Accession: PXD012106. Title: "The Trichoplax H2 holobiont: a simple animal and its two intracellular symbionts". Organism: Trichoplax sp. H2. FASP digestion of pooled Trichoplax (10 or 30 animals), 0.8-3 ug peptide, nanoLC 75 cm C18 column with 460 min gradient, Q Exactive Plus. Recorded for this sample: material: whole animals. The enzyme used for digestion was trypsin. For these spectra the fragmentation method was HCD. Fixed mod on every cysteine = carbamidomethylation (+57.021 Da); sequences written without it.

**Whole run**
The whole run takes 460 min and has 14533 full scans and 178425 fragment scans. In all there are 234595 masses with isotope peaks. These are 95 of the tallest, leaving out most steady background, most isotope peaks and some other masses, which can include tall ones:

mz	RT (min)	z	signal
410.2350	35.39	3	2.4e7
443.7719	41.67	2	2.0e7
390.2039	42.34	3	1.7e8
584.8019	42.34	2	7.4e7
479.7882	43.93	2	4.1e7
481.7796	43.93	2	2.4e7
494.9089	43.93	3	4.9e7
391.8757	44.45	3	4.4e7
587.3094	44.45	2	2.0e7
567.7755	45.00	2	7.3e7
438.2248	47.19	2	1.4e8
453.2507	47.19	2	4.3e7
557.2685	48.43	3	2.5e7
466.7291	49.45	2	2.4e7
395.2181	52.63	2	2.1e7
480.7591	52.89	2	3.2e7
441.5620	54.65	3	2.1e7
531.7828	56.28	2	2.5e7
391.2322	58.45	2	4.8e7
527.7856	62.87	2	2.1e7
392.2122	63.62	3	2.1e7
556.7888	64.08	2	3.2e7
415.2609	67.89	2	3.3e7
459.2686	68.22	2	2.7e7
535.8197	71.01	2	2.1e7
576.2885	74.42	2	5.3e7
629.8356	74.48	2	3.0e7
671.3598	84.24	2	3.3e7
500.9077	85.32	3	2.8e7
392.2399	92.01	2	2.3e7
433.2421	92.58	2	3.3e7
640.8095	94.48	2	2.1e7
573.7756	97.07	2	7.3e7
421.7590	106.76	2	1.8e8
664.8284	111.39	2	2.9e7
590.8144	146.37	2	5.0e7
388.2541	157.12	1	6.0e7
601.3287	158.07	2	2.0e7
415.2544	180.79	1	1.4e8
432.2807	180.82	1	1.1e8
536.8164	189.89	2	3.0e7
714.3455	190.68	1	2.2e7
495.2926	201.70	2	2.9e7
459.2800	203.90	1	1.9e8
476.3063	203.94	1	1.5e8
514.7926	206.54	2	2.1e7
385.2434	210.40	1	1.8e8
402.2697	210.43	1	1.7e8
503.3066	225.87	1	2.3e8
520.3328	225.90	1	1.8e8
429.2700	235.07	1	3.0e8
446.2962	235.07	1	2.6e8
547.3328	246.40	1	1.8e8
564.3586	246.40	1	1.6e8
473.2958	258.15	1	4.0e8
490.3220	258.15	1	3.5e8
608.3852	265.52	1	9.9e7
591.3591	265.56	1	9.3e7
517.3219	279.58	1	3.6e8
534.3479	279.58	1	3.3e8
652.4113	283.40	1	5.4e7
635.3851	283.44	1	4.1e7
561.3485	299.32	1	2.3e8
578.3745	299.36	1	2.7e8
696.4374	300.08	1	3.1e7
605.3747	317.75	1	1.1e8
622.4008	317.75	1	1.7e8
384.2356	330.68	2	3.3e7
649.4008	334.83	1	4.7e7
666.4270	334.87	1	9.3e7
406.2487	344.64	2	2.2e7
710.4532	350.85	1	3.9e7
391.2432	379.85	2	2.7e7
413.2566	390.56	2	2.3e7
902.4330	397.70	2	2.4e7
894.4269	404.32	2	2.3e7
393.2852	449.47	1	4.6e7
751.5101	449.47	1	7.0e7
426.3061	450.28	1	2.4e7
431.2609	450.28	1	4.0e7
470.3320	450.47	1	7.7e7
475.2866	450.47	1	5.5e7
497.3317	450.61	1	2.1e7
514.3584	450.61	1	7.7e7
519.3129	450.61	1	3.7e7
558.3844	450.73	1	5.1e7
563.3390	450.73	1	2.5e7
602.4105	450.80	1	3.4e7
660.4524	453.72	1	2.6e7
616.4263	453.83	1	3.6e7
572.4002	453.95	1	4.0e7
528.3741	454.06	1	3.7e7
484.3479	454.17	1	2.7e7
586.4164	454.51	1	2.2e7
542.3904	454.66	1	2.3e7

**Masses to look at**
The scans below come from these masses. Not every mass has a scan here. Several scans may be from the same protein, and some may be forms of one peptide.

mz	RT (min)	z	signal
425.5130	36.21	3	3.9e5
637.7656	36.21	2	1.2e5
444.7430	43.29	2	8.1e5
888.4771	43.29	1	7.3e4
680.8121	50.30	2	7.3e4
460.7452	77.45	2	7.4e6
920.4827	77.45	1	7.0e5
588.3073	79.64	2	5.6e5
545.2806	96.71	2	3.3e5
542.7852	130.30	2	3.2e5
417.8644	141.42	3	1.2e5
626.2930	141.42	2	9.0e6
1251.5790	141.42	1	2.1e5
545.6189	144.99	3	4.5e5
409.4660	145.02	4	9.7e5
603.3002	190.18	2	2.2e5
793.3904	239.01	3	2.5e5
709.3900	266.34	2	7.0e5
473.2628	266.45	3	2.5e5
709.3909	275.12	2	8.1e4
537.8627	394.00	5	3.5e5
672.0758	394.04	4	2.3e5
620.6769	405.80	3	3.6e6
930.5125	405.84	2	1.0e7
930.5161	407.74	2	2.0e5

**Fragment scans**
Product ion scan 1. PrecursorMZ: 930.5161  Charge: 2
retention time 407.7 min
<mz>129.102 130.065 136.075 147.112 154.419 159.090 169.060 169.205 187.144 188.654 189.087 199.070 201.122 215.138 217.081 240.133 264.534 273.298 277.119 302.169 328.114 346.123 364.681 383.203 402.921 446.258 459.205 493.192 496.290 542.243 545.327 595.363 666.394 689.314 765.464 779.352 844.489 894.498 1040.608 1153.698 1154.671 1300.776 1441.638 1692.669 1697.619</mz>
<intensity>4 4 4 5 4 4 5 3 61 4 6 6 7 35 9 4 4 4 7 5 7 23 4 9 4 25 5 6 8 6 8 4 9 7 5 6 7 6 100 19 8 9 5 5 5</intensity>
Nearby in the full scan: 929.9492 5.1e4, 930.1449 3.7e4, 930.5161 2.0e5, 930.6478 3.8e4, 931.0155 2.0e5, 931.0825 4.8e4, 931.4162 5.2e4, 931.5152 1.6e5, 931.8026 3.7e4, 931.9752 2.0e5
Candidate sequences:
1. TLSEEFLPVWLVAVEK | fairly high
From: Uncharacterized protein (TRIADDRAFT_37628, B3RW70, Trichoplax adhaerens)
Assignments: 147.112 = y1 | 446.258 = y4 | 545.327 = y5 | 844.489 = y7 | 1040.608 = y9 | 1153.698 = y10 | 215.138 = b2 | 302.169 = b3 | 129.102 = y1-H2O | 542.243 = b5-H2O | 689.314 = b6-H2O | 187.144 = a2 | 189.087 = internal SE-CO | 199.070 = internal SE-H2O | 201.122 = internal LS | 217.081 = internal SE | 277.119 = internal EF | 328.114 = internal SEE-H2O | 346.123 = internal SEE | 459.205 = internal LSEE | 493.192 = internal SEEF | 496.290 = internal LPVW | 666.394 = internal PVWLVA | 159.090 = imm(W)

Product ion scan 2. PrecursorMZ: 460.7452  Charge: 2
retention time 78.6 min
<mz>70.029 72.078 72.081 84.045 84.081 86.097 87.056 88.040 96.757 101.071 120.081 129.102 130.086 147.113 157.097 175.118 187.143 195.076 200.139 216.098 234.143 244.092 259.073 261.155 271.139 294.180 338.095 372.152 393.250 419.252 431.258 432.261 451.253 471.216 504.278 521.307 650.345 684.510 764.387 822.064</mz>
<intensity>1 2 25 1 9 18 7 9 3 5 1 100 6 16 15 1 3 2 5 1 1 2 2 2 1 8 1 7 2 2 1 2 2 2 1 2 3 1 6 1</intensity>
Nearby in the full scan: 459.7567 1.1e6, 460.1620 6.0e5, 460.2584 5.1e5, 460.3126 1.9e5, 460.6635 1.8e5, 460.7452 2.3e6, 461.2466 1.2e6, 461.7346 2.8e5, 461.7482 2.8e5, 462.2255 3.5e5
Candidate sequences:
1. GVNEQVFK | high
From: Uncharacterized protein (TRIADDRAFT_37628, B3RW70, Trichoplax adhaerens)
Assignments: 147.113 = y1 | 294.180 = y2 | 393.250 = y3 | 521.307 = y4 | 261.155 = y4++ | 650.345 = y5 | 764.387 = y6 | 157.097 = b2 | 271.139 = b3 | 130.086 = y1-NH3 | 504.278 = y4-NH3 | 129.102 = a2 | 216.098 = internal NE-CO | 244.092 = internal NE | 372.152 = internal NEQ | 471.216 = internal VNEQ | 72.081 = imm(V) | 84.045 = imm(E-H2O) | 84.081 = imm(K-NH3) | 87.056 = imm(N) | 101.071 = imm(Q) | 120.081 = imm(F)

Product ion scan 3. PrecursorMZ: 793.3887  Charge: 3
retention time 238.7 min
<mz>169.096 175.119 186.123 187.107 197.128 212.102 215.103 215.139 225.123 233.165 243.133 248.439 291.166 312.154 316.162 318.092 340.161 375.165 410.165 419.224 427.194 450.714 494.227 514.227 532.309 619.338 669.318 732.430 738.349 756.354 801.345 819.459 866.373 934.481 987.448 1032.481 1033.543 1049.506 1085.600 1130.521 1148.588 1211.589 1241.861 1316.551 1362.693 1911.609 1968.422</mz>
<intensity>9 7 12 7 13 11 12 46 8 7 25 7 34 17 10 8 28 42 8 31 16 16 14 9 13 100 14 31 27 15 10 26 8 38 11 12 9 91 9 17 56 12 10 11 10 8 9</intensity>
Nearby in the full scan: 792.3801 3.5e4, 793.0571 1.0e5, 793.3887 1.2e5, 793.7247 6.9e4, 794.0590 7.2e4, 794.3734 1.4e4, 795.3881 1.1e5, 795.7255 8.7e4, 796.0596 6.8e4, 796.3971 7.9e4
Candidate sequences:
1. EISPNQSPYNVVDDSISIQGSK as its M+1 isotope | high
From: Neutral alpha-glucosidase AB (TRIADDRAFT_37096, B3RJS4, Trichoplax adhaerens)
Assignments: 291.166 = y3 | 419.224 = y4 | 532.309 = y5 | 619.338 = y6 | 732.430 = y7 | 819.459 = y8 | 934.481 = y9 | 1049.506 = y10 | 1148.588 = y11 | 243.133 = b2 | 669.318 = b6 | 756.354 = b7 | 1130.521 = b10 | 1032.481 = y10-NH3 | 225.123 = b2-H2O | 312.154 = b3-H2O | 738.349 = b7-H2O | 1211.589 = b11-H2O | 215.139 = a2 | 187.107 = internal VD-CO | 212.102 = internal PN | 215.103 = internal VD | 318.092 = internal DDS | 340.161 = internal PNQ | 375.165 = internal PYN | 427.194 = internal SPNQ

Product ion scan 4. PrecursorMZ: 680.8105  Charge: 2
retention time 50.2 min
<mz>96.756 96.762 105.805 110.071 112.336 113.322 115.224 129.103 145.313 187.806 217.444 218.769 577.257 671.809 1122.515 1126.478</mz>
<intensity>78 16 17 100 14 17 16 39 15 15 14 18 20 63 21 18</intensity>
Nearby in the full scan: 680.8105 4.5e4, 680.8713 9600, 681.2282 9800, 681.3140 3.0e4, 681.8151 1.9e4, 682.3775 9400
Candidate sequences:
1. HTCDLAENVSSK | low
From: Conserved oligomeric Golgi complex subunit 4 (TRIADDRAFT_19977, B3RJG5, Trichoplax adhaerens), if the peptide is right
Assignments: 1122.515 = y10 | 129.103 = y1-H2O | 671.809 = parent-H2O++ | 110.071 = imm(H)

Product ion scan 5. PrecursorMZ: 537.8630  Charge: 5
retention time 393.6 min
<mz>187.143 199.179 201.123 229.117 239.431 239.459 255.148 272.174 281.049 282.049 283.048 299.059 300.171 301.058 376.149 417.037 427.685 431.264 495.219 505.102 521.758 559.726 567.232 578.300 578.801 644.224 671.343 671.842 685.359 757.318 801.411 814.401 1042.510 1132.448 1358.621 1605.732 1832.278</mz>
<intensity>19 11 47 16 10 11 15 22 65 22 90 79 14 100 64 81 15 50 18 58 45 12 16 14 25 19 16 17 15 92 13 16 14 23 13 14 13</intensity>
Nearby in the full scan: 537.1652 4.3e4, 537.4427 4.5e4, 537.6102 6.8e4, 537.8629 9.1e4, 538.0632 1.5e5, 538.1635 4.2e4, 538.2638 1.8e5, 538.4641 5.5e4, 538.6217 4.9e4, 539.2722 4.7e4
Candidate sequences:
1. FDEHDIPYDVLWLDIEHTDGKK | fairly high
From: Neutral alpha-glucosidase AB (TRIADDRAFT_37096, B3RJS4, Trichoplax adhaerens)
Assignments: 685.359 = y6 | 814.401 = y7 | 1042.510 = y9 | 521.758 = y9++ | 578.300 = y10++ | 671.343 = y11++ | 644.224 = b5 | 757.318 = b6 | 427.685 = b7++ | 1132.448 = b9 | 376.149 = internal PYD | 495.219 = internal EHDI | 671.842 = y11++ 13C

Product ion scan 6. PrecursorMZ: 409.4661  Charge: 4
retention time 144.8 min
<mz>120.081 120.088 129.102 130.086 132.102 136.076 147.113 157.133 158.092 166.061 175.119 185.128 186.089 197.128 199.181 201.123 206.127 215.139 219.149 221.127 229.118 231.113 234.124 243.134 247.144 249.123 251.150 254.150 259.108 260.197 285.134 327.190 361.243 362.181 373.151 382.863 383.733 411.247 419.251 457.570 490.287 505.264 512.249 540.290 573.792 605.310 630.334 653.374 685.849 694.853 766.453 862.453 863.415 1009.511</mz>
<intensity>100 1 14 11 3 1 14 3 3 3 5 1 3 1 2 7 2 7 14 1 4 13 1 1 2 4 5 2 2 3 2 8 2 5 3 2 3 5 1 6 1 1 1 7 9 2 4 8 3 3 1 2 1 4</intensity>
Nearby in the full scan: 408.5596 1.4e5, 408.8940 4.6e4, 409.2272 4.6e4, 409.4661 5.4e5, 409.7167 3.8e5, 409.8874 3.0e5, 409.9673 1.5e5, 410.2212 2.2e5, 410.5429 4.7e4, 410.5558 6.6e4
Candidate sequences:
1. FVEIHFEKDETIK | high
From: Uncharacterized protein (TRIADDRAFT_37628, B3RW70, Trichoplax adhaerens)
Assignments: 147.113 = y1 | 260.197 = y2 | 361.243 = y3 | 490.287 = y4 | 605.310 = y5 | 862.453 = y7 | 1009.511 = y8 | 505.264 = y8++ | 573.792 = y9++ | 382.863 = y9+++ | 630.334 = y10++ | 694.853 = y11++ | 247.144 = b2 | 129.102 = y1-H2O | 130.086 = y1-NH3 | 685.849 = y11-H2O++ | 219.149 = a2 | 197.128 = internal TI-H2O | 201.123 = internal VE-CO | 215.139 = internal TI | 229.118 = internal VE | 243.134 = internal EI | 251.150 = internal IH | 285.134 = internal HF | 120.081 = imm(F)
Probably mixed in: EFNAIIEHVR (3+, m/z 409.89): 175.119 = y1 | 411.247 = y3 | 540.290 = y4 | 653.374 = y5 | 766.453 = y6

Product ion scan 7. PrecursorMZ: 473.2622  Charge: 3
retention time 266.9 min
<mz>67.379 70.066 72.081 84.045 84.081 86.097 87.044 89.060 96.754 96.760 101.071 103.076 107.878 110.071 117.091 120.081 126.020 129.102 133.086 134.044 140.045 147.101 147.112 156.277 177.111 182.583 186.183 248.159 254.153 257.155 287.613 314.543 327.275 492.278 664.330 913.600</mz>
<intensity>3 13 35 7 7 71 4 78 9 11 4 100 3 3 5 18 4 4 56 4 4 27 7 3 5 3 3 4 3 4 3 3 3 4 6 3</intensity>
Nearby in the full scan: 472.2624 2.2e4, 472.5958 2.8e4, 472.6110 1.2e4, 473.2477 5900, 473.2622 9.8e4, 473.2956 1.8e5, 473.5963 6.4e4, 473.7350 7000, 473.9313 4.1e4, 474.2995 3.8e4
Candidate sequences:
1. ISAIQAAVGDLMTK | fairly high
From: Uncharacterized protein (TRIADDRAFT_37628, B3RW70, Trichoplax adhaerens)
Assignments: 147.112 = y1 | 248.159 = y2 | 492.278 = y4 | 664.330 = y6 | 129.102 = y1-H2O | 254.153 = b3-H2O | 72.081 = imm(V) | 84.045 = imm(Q-NH3) | 84.081 = imm(K-NH3) | 86.097 = imm(L/I) | 101.071 = imm(Q)

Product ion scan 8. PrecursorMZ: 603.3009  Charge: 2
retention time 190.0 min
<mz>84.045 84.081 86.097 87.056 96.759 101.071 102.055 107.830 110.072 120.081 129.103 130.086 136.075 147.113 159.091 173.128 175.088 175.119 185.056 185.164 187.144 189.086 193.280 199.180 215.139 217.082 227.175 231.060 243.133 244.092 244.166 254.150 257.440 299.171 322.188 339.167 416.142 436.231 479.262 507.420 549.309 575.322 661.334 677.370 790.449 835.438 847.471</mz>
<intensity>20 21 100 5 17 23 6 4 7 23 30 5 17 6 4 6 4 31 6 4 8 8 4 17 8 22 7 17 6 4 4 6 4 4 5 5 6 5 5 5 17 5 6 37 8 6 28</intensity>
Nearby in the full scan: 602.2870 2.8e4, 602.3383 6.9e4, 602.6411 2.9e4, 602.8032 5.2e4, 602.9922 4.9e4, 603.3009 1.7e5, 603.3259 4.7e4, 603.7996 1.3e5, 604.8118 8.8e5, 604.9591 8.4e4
Candidate sequences:
1. DDQGIQLNFR | high
From: Neutral alpha-glucosidase AB (TRIADDRAFT_37096, B3RJS4, Trichoplax adhaerens)
Assignments: 175.119 = y1 | 322.188 = y2 | 436.231 = y3 | 549.309 = y4 | 677.370 = y5 | 790.449 = y6 | 847.471 = y7 | 231.060 = b2 | 416.142 = b4 | 244.092 = internal DQ | 299.171 = internal QGI | 84.045 = imm(Q-NH3) | 86.097 = imm(L/I) | 87.056 = imm(N) | 101.071 = imm(Q) | 120.081 = imm(F)

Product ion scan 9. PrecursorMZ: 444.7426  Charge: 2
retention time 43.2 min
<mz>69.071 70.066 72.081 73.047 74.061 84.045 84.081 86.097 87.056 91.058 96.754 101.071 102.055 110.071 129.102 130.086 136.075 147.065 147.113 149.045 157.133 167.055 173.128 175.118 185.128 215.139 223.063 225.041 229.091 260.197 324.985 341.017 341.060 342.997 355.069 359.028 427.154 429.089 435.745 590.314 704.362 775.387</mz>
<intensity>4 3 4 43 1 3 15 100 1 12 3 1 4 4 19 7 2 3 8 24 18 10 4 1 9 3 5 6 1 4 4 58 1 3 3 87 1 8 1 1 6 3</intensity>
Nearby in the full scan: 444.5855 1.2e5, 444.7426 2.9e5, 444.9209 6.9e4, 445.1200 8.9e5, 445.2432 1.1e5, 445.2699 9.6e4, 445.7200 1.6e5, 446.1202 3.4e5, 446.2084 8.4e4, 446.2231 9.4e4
Candidate sequences:
1. IANNSELK | high
From: Uncharacterized protein (TRIADDRAFT_37628, B3RW70, Trichoplax adhaerens)
Assignments: 147.113 = y1 | 260.197 = y2 | 590.314 = y5 | 704.362 = y6 | 775.387 = y7 | 185.128 = b2 | 129.102 = y1-H2O | 130.086 = y1-NH3 | 157.133 = a2 | 84.045 = imm(E-H2O) | 84.081 = imm(K-NH3) | 86.097 = imm(L/I) | 87.056 = imm(N) | 102.055 = imm(E)

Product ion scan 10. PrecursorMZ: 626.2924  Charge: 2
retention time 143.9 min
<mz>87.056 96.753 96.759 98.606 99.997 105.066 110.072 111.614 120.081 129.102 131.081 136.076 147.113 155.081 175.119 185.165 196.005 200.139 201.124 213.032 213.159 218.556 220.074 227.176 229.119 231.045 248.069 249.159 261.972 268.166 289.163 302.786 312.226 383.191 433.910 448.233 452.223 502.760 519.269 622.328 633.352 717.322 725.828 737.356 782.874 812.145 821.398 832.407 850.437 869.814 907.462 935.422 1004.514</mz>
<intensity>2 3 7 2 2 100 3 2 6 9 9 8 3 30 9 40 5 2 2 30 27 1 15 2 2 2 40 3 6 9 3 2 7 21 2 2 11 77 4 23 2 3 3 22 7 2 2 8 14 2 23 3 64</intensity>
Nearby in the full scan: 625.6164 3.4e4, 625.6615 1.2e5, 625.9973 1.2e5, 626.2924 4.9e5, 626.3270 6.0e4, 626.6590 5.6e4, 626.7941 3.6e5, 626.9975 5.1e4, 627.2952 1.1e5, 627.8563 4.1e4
Candidate sequences:
1. SCPGLDGLYNR | high
From: Uncharacterized protein (TRIADDRAFT_37628, B3RW70, Trichoplax adhaerens)
Assignments: 175.119 = y1 | 289.163 = y2 | 452.223 = y3 | 622.328 = y5 | 737.356 = y6 | 850.437 = y7 | 907.462 = y8 | 1004.514 = y9 | 502.760 = y9++ | 248.069 = b2 | 220.074 = a2 | 155.081 = internal PG | 201.124 = internal LD-CO | 229.119 = internal LD | 268.166 = internal PGL | 383.191 = internal PGLD | 87.056 = imm(N) | 136.076 = imm(Y)
Probably mixed in: VIVITGDNKDTAEAICR (3+, m/z 625.66): 213.159 = b2 | 312.226 = b3 | 448.233 = y3 | 519.269 = y4 | 935.422 = y8

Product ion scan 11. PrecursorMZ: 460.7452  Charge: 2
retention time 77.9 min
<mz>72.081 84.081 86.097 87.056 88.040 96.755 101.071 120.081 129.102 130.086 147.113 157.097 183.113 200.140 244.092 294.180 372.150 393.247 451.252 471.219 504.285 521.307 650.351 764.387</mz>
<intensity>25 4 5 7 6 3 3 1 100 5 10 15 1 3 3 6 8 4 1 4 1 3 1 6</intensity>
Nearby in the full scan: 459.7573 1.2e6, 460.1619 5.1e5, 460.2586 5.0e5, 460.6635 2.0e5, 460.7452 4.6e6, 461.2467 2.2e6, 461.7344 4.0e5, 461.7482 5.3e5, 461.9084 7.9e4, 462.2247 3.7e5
Same precursor as scan 2. Shared peaks include scan 2's b2, y1, y2, y3, y4, y5 and y6.
Candidate sequences:
1. GVNEQVFK | high
From: Uncharacterized protein (TRIADDRAFT_37628, B3RW70, Trichoplax adhaerens)
Assignments: 147.113 = y1 | 294.180 = y2 | 393.247 = y3 | 521.307 = y4 | 650.351 = y5 | 764.387 = y6 | 157.097 = b2 | 130.086 = y1-NH3 | 504.285 = y4-NH3 | 129.102 = a2 | 244.092 = internal NE | 372.150 = internal NEQ | 471.219 = internal VNEQ | 72.081 = imm(V) | 84.081 = imm(K-NH3) | 87.056 = imm(N) | 101.071 = imm(Q) | 120.081 = imm(F)

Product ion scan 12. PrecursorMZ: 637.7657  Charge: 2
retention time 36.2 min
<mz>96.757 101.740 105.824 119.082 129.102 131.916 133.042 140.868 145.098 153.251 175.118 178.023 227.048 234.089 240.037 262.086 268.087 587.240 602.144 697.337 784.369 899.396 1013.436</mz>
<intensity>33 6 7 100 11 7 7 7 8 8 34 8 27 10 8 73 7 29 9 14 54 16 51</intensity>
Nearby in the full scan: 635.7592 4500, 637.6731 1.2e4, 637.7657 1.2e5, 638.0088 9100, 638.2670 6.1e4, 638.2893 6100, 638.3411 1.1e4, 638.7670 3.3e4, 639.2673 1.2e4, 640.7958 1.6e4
Candidate sequences:
1. TCNDSSFCKR | high
From: Neutral alpha-glucosidase AB (TRIADDRAFT_37096, B3RJS4, Trichoplax adhaerens)
Assignments: 175.118 = y1 | 697.337 = y5 | 784.369 = y6 | 899.396 = y7 | 1013.436 = y8 | 587.240 = y9++ | 262.086 = b2 | 234.089 = a2 | 133.042 = imm(C(cam))

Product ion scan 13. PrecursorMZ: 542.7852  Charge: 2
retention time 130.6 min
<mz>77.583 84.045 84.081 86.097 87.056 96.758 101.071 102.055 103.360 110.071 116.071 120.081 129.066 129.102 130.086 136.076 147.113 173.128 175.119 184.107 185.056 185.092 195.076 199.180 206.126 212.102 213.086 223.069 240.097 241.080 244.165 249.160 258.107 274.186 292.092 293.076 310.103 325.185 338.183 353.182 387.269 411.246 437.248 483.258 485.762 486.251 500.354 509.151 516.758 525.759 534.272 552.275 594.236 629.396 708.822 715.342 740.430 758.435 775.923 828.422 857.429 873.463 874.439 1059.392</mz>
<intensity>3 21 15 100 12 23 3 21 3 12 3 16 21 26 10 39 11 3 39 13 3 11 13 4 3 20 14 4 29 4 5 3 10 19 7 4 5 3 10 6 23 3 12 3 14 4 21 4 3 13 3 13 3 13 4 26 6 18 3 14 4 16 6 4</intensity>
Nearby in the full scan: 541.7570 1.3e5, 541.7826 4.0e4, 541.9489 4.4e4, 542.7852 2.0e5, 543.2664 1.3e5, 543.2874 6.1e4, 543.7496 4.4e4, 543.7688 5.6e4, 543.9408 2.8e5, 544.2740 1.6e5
Candidate sequences:
1. NPDEELLVR | high
From: Neutral alpha-glucosidase AB (TRIADDRAFT_37096, B3RJS4, Trichoplax adhaerens)
Assignments: 175.119 = y1 | 274.186 = y2 | 387.269 = y3 | 500.354 = y4 | 629.396 = y5 | 758.435 = y6 | 873.463 = y7 | 485.762 = y8++ | 212.102 = b2 | 740.430 = y6-H2O | 195.076 = b2-NH3 | 310.103 = b3-NH3 | 87.056 = a1 | 184.107 = a2 | 534.272 = parent-NH3++ | 185.092 = internal PD-CO | 213.086 = internal PD | 84.045 = imm(E-H2O) | 86.097 = imm(L/I) | 102.055 = imm(E)
Probably mixed in: EQIYDVYR (2+, m/z 543.27): 258.107 = b2 | 338.183 = y2 | 437.248 = y3 | 552.275 = y4 | 715.342 = y5 | 828.422 = y6

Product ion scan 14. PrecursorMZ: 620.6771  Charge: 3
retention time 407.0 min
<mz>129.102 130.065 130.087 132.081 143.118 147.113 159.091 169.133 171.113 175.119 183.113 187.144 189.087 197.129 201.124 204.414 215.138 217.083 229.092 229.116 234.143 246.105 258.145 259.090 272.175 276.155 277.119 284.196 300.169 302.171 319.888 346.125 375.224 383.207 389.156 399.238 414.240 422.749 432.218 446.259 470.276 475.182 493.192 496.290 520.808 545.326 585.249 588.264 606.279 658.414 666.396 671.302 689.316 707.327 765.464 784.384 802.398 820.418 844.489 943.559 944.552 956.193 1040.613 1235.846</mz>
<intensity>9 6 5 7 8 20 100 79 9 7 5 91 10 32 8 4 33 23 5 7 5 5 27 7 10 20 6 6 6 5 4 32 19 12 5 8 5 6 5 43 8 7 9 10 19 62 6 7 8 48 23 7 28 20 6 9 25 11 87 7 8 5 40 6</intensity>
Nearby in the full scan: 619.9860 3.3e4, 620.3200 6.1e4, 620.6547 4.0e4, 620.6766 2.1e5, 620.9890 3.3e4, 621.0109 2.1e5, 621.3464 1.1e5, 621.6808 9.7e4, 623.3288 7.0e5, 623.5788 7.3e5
The same neutral mass as scan 1, in a different charge state. Recurring here: scan 1's b2, b3, y1, y4, y5, y7 and y9.
Candidate sequences:
1. TLSEEFLPVWLVAVEK | high
From: Uncharacterized protein (TRIADDRAFT_37628, B3RW70, Trichoplax adhaerens)
Assignments: 147.113 = y1 | 276.155 = y2 | 375.224 = y3 | 446.259 = y4 | 545.326 = y5 | 658.414 = y6 | 844.489 = y7 | 422.749 = y7++ | 943.559 = y8 | 1040.613 = y9 | 520.808 = y9++ | 215.138 = b2 | 302.171 = b3 | 707.327 = b6 | 820.418 = b7 | 129.102 = y1-H2O | 130.087 = y1-NH3 | 258.145 = y2-H2O | 414.240 = y7-NH3++ | 197.129 = b2-H2O | 689.316 = b6-H2O | 802.398 = b7-H2O | 187.144 = a2 | 143.118 = internal VA-CO | 171.113 = internal VA | 183.113 = internal LS-H2O | 189.087 = internal SE-CO | 201.124 = internal LS | 217.083 = internal SE | 229.116 = internal VE | 259.090 = internal EE | 272.175 = internal WL-CO | 277.119 = internal EF | 284.196 = internal LVA | 300.169 = internal WL | 346.125 = internal SEE | 383.207 = internal PVW | 399.238 = internal VWL | 470.276 = internal WLVA | 493.192 = internal SEEF | 496.290 = internal LPVW | 666.396 = internal PVWLVA | 159.091 = imm(W)

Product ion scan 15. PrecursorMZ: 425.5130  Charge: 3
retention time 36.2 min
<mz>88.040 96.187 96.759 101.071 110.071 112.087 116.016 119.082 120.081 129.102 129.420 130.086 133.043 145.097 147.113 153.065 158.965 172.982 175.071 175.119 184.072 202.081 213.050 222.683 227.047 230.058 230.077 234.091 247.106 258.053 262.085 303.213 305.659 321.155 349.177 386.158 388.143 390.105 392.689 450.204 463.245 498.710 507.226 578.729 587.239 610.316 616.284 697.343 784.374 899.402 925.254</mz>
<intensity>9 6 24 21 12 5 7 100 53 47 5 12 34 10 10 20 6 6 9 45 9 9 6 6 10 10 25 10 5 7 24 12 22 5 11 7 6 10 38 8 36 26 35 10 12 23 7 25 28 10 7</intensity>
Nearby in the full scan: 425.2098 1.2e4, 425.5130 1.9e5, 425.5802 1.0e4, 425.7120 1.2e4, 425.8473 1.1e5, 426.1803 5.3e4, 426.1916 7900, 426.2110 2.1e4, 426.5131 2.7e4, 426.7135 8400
The same neutral mass as scan 12, at another charge and at about the same time. The peaks in common include that scan's b2, y1, y5, y6, y7 and y9++.
Candidate sequences:
1. TCNDSSFCKR | high
From: Neutral alpha-glucosidase AB (TRIADDRAFT_37096, B3RJS4, Trichoplax adhaerens)
Assignments: 175.119 = y1 | 303.213 = y2 | 463.245 = y3 | 610.316 = y4 | 305.659 = y4++ | 697.343 = y5 | 349.177 = y5++ | 784.374 = y6 | 392.689 = y6++ | 899.402 = y7 | 450.204 = y7++ | 507.226 = y8++ | 587.239 = y9++ | 262.085 = b2 | 498.710 = y8-NH3++ | 578.729 = y9-NH3++ | 234.091 = a2 | 175.071 = internal SS | 202.081 = internal ND-CO | 230.077 = internal ND | 390.105 = internal CND | 88.040 = imm(D) | 112.087 = imm(R-NH3) | 120.081 = imm(F) | 133.043 = imm(C(cam))

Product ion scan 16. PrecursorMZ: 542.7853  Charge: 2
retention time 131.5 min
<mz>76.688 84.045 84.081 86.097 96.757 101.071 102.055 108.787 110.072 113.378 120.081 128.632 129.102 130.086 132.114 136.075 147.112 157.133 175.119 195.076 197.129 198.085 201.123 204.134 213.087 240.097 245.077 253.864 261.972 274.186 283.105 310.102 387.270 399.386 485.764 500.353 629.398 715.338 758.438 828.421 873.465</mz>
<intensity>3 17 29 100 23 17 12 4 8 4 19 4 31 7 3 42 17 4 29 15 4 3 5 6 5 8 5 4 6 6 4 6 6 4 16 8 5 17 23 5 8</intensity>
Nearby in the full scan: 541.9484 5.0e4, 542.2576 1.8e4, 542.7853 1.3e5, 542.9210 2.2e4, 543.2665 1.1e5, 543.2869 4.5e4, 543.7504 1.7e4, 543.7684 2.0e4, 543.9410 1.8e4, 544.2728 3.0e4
Same precursor as scan 13. Shared peaks include scan 13's y1, y2, y3, y4, y5, y6, y7 and y8++.
Candidate sequences:
1. NPDEELLVR | high
From: Neutral alpha-glucosidase AB (TRIADDRAFT_37096, B3RJS4, Trichoplax adhaerens)
Assignments: 175.119 = y1 | 274.186 = y2 | 387.270 = y3 | 500.353 = y4 | 629.398 = y5 | 758.438 = y6 | 873.465 = y7 | 485.764 = y8++ | 195.076 = b2-NH3 | 310.102 = b3-NH3 | 213.087 = internal PD | 245.077 = internal DE | 84.045 = imm(E-H2O) | 86.097 = imm(L/I) | 102.055 = imm(E)

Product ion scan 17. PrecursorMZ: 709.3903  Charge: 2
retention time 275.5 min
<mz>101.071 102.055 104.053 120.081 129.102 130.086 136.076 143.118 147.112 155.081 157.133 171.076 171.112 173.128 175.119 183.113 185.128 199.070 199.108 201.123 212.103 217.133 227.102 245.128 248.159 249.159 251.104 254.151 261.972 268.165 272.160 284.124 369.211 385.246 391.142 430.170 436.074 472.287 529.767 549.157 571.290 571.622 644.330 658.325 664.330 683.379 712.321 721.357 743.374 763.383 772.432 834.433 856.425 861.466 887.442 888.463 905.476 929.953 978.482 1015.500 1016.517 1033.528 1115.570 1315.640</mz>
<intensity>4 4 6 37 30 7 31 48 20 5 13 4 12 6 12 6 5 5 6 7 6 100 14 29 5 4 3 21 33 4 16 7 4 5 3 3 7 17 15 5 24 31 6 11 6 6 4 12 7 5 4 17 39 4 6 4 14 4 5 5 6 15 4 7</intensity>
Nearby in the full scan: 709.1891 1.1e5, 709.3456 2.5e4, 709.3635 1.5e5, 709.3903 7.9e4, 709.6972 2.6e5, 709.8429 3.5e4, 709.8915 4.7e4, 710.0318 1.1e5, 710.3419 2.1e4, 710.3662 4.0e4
The same neutral mass as scan 7, at another charge, but 9 min later. Recurring here: that scan's y1, y2 and y6.
Candidate sequences:
1. ISAIQAAVGDLMTK | high
From: Uncharacterized protein (TRIADDRAFT_37628, B3RW70, Trichoplax adhaerens)
Assignments: 147.112 = y1 | 248.159 = y2 | 664.330 = y6 | 834.433 = y8 | 905.476 = y9 | 1033.528 = y10 | 201.123 = b2 | 272.160 = b3 | 385.246 = b4 | 129.102 = y1-H2O | 130.086 = y1-NH3 | 888.463 = y9-NH3 | 1016.517 = y10-NH3 | 644.330 = y13-NH3++ | 183.113 = b2-H2O | 254.151 = b3-H2O | 173.128 = a2 | 101.071 = imm(Q) | 104.053 = imm(M)
Probably mixed in: AVPFPEGLAEDIDKGDVTPR (3+, m/z 709.36): 171.112 = b2 | 175.119 = y1 | 268.165 = b3 | 472.287 = y4 | 772.432 = y7 | 1115.570 = y10 | 1315.640 = y12

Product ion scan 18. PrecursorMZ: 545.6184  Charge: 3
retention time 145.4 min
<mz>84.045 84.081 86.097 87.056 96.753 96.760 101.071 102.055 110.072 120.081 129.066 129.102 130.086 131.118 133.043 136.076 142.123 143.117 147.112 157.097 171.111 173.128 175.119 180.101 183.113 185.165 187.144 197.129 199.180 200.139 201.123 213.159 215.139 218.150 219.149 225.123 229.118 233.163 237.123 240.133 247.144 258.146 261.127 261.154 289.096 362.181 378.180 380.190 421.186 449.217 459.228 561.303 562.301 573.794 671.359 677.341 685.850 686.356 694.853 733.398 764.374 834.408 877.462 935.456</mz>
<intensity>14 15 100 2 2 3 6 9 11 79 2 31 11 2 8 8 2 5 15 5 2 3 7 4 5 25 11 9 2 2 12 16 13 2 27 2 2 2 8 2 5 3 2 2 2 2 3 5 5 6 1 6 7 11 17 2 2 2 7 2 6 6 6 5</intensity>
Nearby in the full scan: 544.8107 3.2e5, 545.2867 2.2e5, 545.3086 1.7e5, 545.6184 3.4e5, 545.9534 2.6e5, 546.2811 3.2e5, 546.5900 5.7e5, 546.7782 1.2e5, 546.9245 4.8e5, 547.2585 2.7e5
Candidate sequences:
1. LTNKDVICQIACAK as its M+1 isotope | fairly high
From: Large ribosomal subunit protein uL18 (TRIADDRAFT_37180, B3RNF8, Trichoplax adhaerens)
Assignments: 147.112 = y1 | 218.150 = y2 | 378.180 = y3 | 449.217 = y4 | 562.301 = y5 | 215.139 = b2 | 129.102 = y1-H2O | 130.086 = y1-NH3 | 200.139 = y2-H2O | 201.123 = y2-NH3 | 197.129 = b2-H2O | 187.144 = a2 | 84.045 = imm(Q-NH3) | 84.081 = imm(K-NH3) | 86.097 = imm(L/I) | 87.056 = imm(N) | 101.071 = imm(Q) | 133.043 = imm(C(cam))

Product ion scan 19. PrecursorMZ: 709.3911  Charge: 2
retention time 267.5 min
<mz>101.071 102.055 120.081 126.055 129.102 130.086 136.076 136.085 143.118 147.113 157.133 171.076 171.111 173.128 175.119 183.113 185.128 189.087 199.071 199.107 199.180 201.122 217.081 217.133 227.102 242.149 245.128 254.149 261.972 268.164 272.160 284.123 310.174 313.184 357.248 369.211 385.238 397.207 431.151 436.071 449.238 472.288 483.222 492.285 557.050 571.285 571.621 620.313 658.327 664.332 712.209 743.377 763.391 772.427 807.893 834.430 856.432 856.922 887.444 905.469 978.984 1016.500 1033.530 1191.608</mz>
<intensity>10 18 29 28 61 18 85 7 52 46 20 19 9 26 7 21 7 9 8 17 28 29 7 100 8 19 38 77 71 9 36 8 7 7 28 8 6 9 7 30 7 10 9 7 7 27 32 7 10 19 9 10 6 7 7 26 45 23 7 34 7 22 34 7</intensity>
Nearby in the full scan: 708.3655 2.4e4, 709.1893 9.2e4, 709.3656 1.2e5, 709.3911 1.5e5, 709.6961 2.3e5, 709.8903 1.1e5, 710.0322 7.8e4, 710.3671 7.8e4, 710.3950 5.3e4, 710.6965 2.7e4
The same precursor as scan 17, but 8 min earlier. Recurring here: that scan's b2, b3, b4, y1, y6, y8, y9 and y10.
Candidate sequences:
1. ISAIQAAVGDLMTK | high
From: Uncharacterized protein (TRIADDRAFT_37628, B3RW70, Trichoplax adhaerens)
Assignments: 147.113 = y1 | 492.285 = y4 | 664.332 = y6 | 763.391 = y7 | 834.430 = y8 | 905.469 = y9 | 1033.530 = y10 | 201.122 = b2 | 272.160 = b3 | 385.238 = b4 | 129.102 = y1-H2O | 130.086 = y1-NH3 | 1016.500 = y10-NH3 | 183.113 = b2-H2O | 254.149 = b3-H2O | 173.128 = a2 | 357.248 = a4 | 242.149 = internal AAV | 313.184 = internal AIQ | 101.071 = imm(Q)

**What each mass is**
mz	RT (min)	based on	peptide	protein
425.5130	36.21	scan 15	TCNDSSFCKR	Neutral alpha-glucosidase AB (B3RJS4)
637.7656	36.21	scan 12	TCNDSSFCKR	Neutral alpha-glucosidase AB (B3RJS4)
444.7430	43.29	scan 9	IANNSELK	Uncharacterized protein (B3RW70)
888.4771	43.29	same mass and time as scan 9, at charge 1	IANNSELK	Uncharacterized protein (B3RW70)
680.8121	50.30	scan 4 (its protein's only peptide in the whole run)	HTCDLAENVSSK (uncertain)	Conserved oligomeric Golgi complex subunit 4 (B3RJG5), if the peptide is right (rests on one peptide)
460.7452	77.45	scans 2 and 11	GVNEQVFK	Uncharacterized protein (B3RW70)
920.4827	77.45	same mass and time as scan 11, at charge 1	GVNEQVFK	Uncharacterized protein (B3RW70)
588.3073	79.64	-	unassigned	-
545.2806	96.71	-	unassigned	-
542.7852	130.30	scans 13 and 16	NPDEELLVR	Neutral alpha-glucosidase AB (B3RJS4)
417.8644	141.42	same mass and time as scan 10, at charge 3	SCPGLDGLYNR	Uncharacterized protein (B3RW70)
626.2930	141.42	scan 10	SCPGLDGLYNR	Uncharacterized protein (B3RW70)
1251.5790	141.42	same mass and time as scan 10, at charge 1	SCPGLDGLYNR	Uncharacterized protein (B3RW70)
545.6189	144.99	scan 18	LTNKDVICQIACAK as its M+1 isotope	Large ribosomal subunit protein uL18 (B3RNF8)
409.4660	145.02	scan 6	FVEIHFEKDETIK	Uncharacterized protein (B3RW70)
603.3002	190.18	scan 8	DDQGIQLNFR	Neutral alpha-glucosidase AB (B3RJS4)
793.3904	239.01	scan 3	EISPNQSPYNVVDDSISIQGSK as its M+1 isotope	Neutral alpha-glucosidase AB (B3RJS4)
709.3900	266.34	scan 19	ISAIQAAVGDLMTK	Uncharacterized protein (B3RW70)
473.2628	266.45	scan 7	ISAIQAAVGDLMTK	Uncharacterized protein (B3RW70)
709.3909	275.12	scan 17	ISAIQAAVGDLMTK	Uncharacterized protein (B3RW70)
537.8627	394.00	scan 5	FDEHDIPYDVLWLDIEHTDGKK	Neutral alpha-glucosidase AB (B3RJS4)
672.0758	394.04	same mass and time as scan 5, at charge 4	FDEHDIPYDVLWLDIEHTDGKK	Neutral alpha-glucosidase AB (B3RJS4)
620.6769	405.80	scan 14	TLSEEFLPVWLVAVEK	Uncharacterized protein (B3RW70)
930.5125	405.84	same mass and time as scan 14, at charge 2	TLSEEFLPVWLVAVEK	Uncharacterized protein (B3RW70)
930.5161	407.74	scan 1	TLSEEFLPVWLVAVEK	Uncharacterized protein (B3RW70)

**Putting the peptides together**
- Scans 1, 2, 6, 7, 9, 10, 11, 14, 17 and 19: 6 peptides of Uncharacterized protein (TRIADDRAFT_37628, B3RW70, Trichoplax adhaerens). These scans cover residues 90-116, 122-137 and 168-194 of its 205 residues.
- Scans 3, 5, 8, 12, 13, 15 and 16: 5 peptides of Neutral alpha-glucosidase AB (TRIADDRAFT_37096, B3RJS4, Trichoplax adhaerens). These scans cover residues 36-45, 48-69, 130-139, 418-439 and 656-664 of its 947 residues.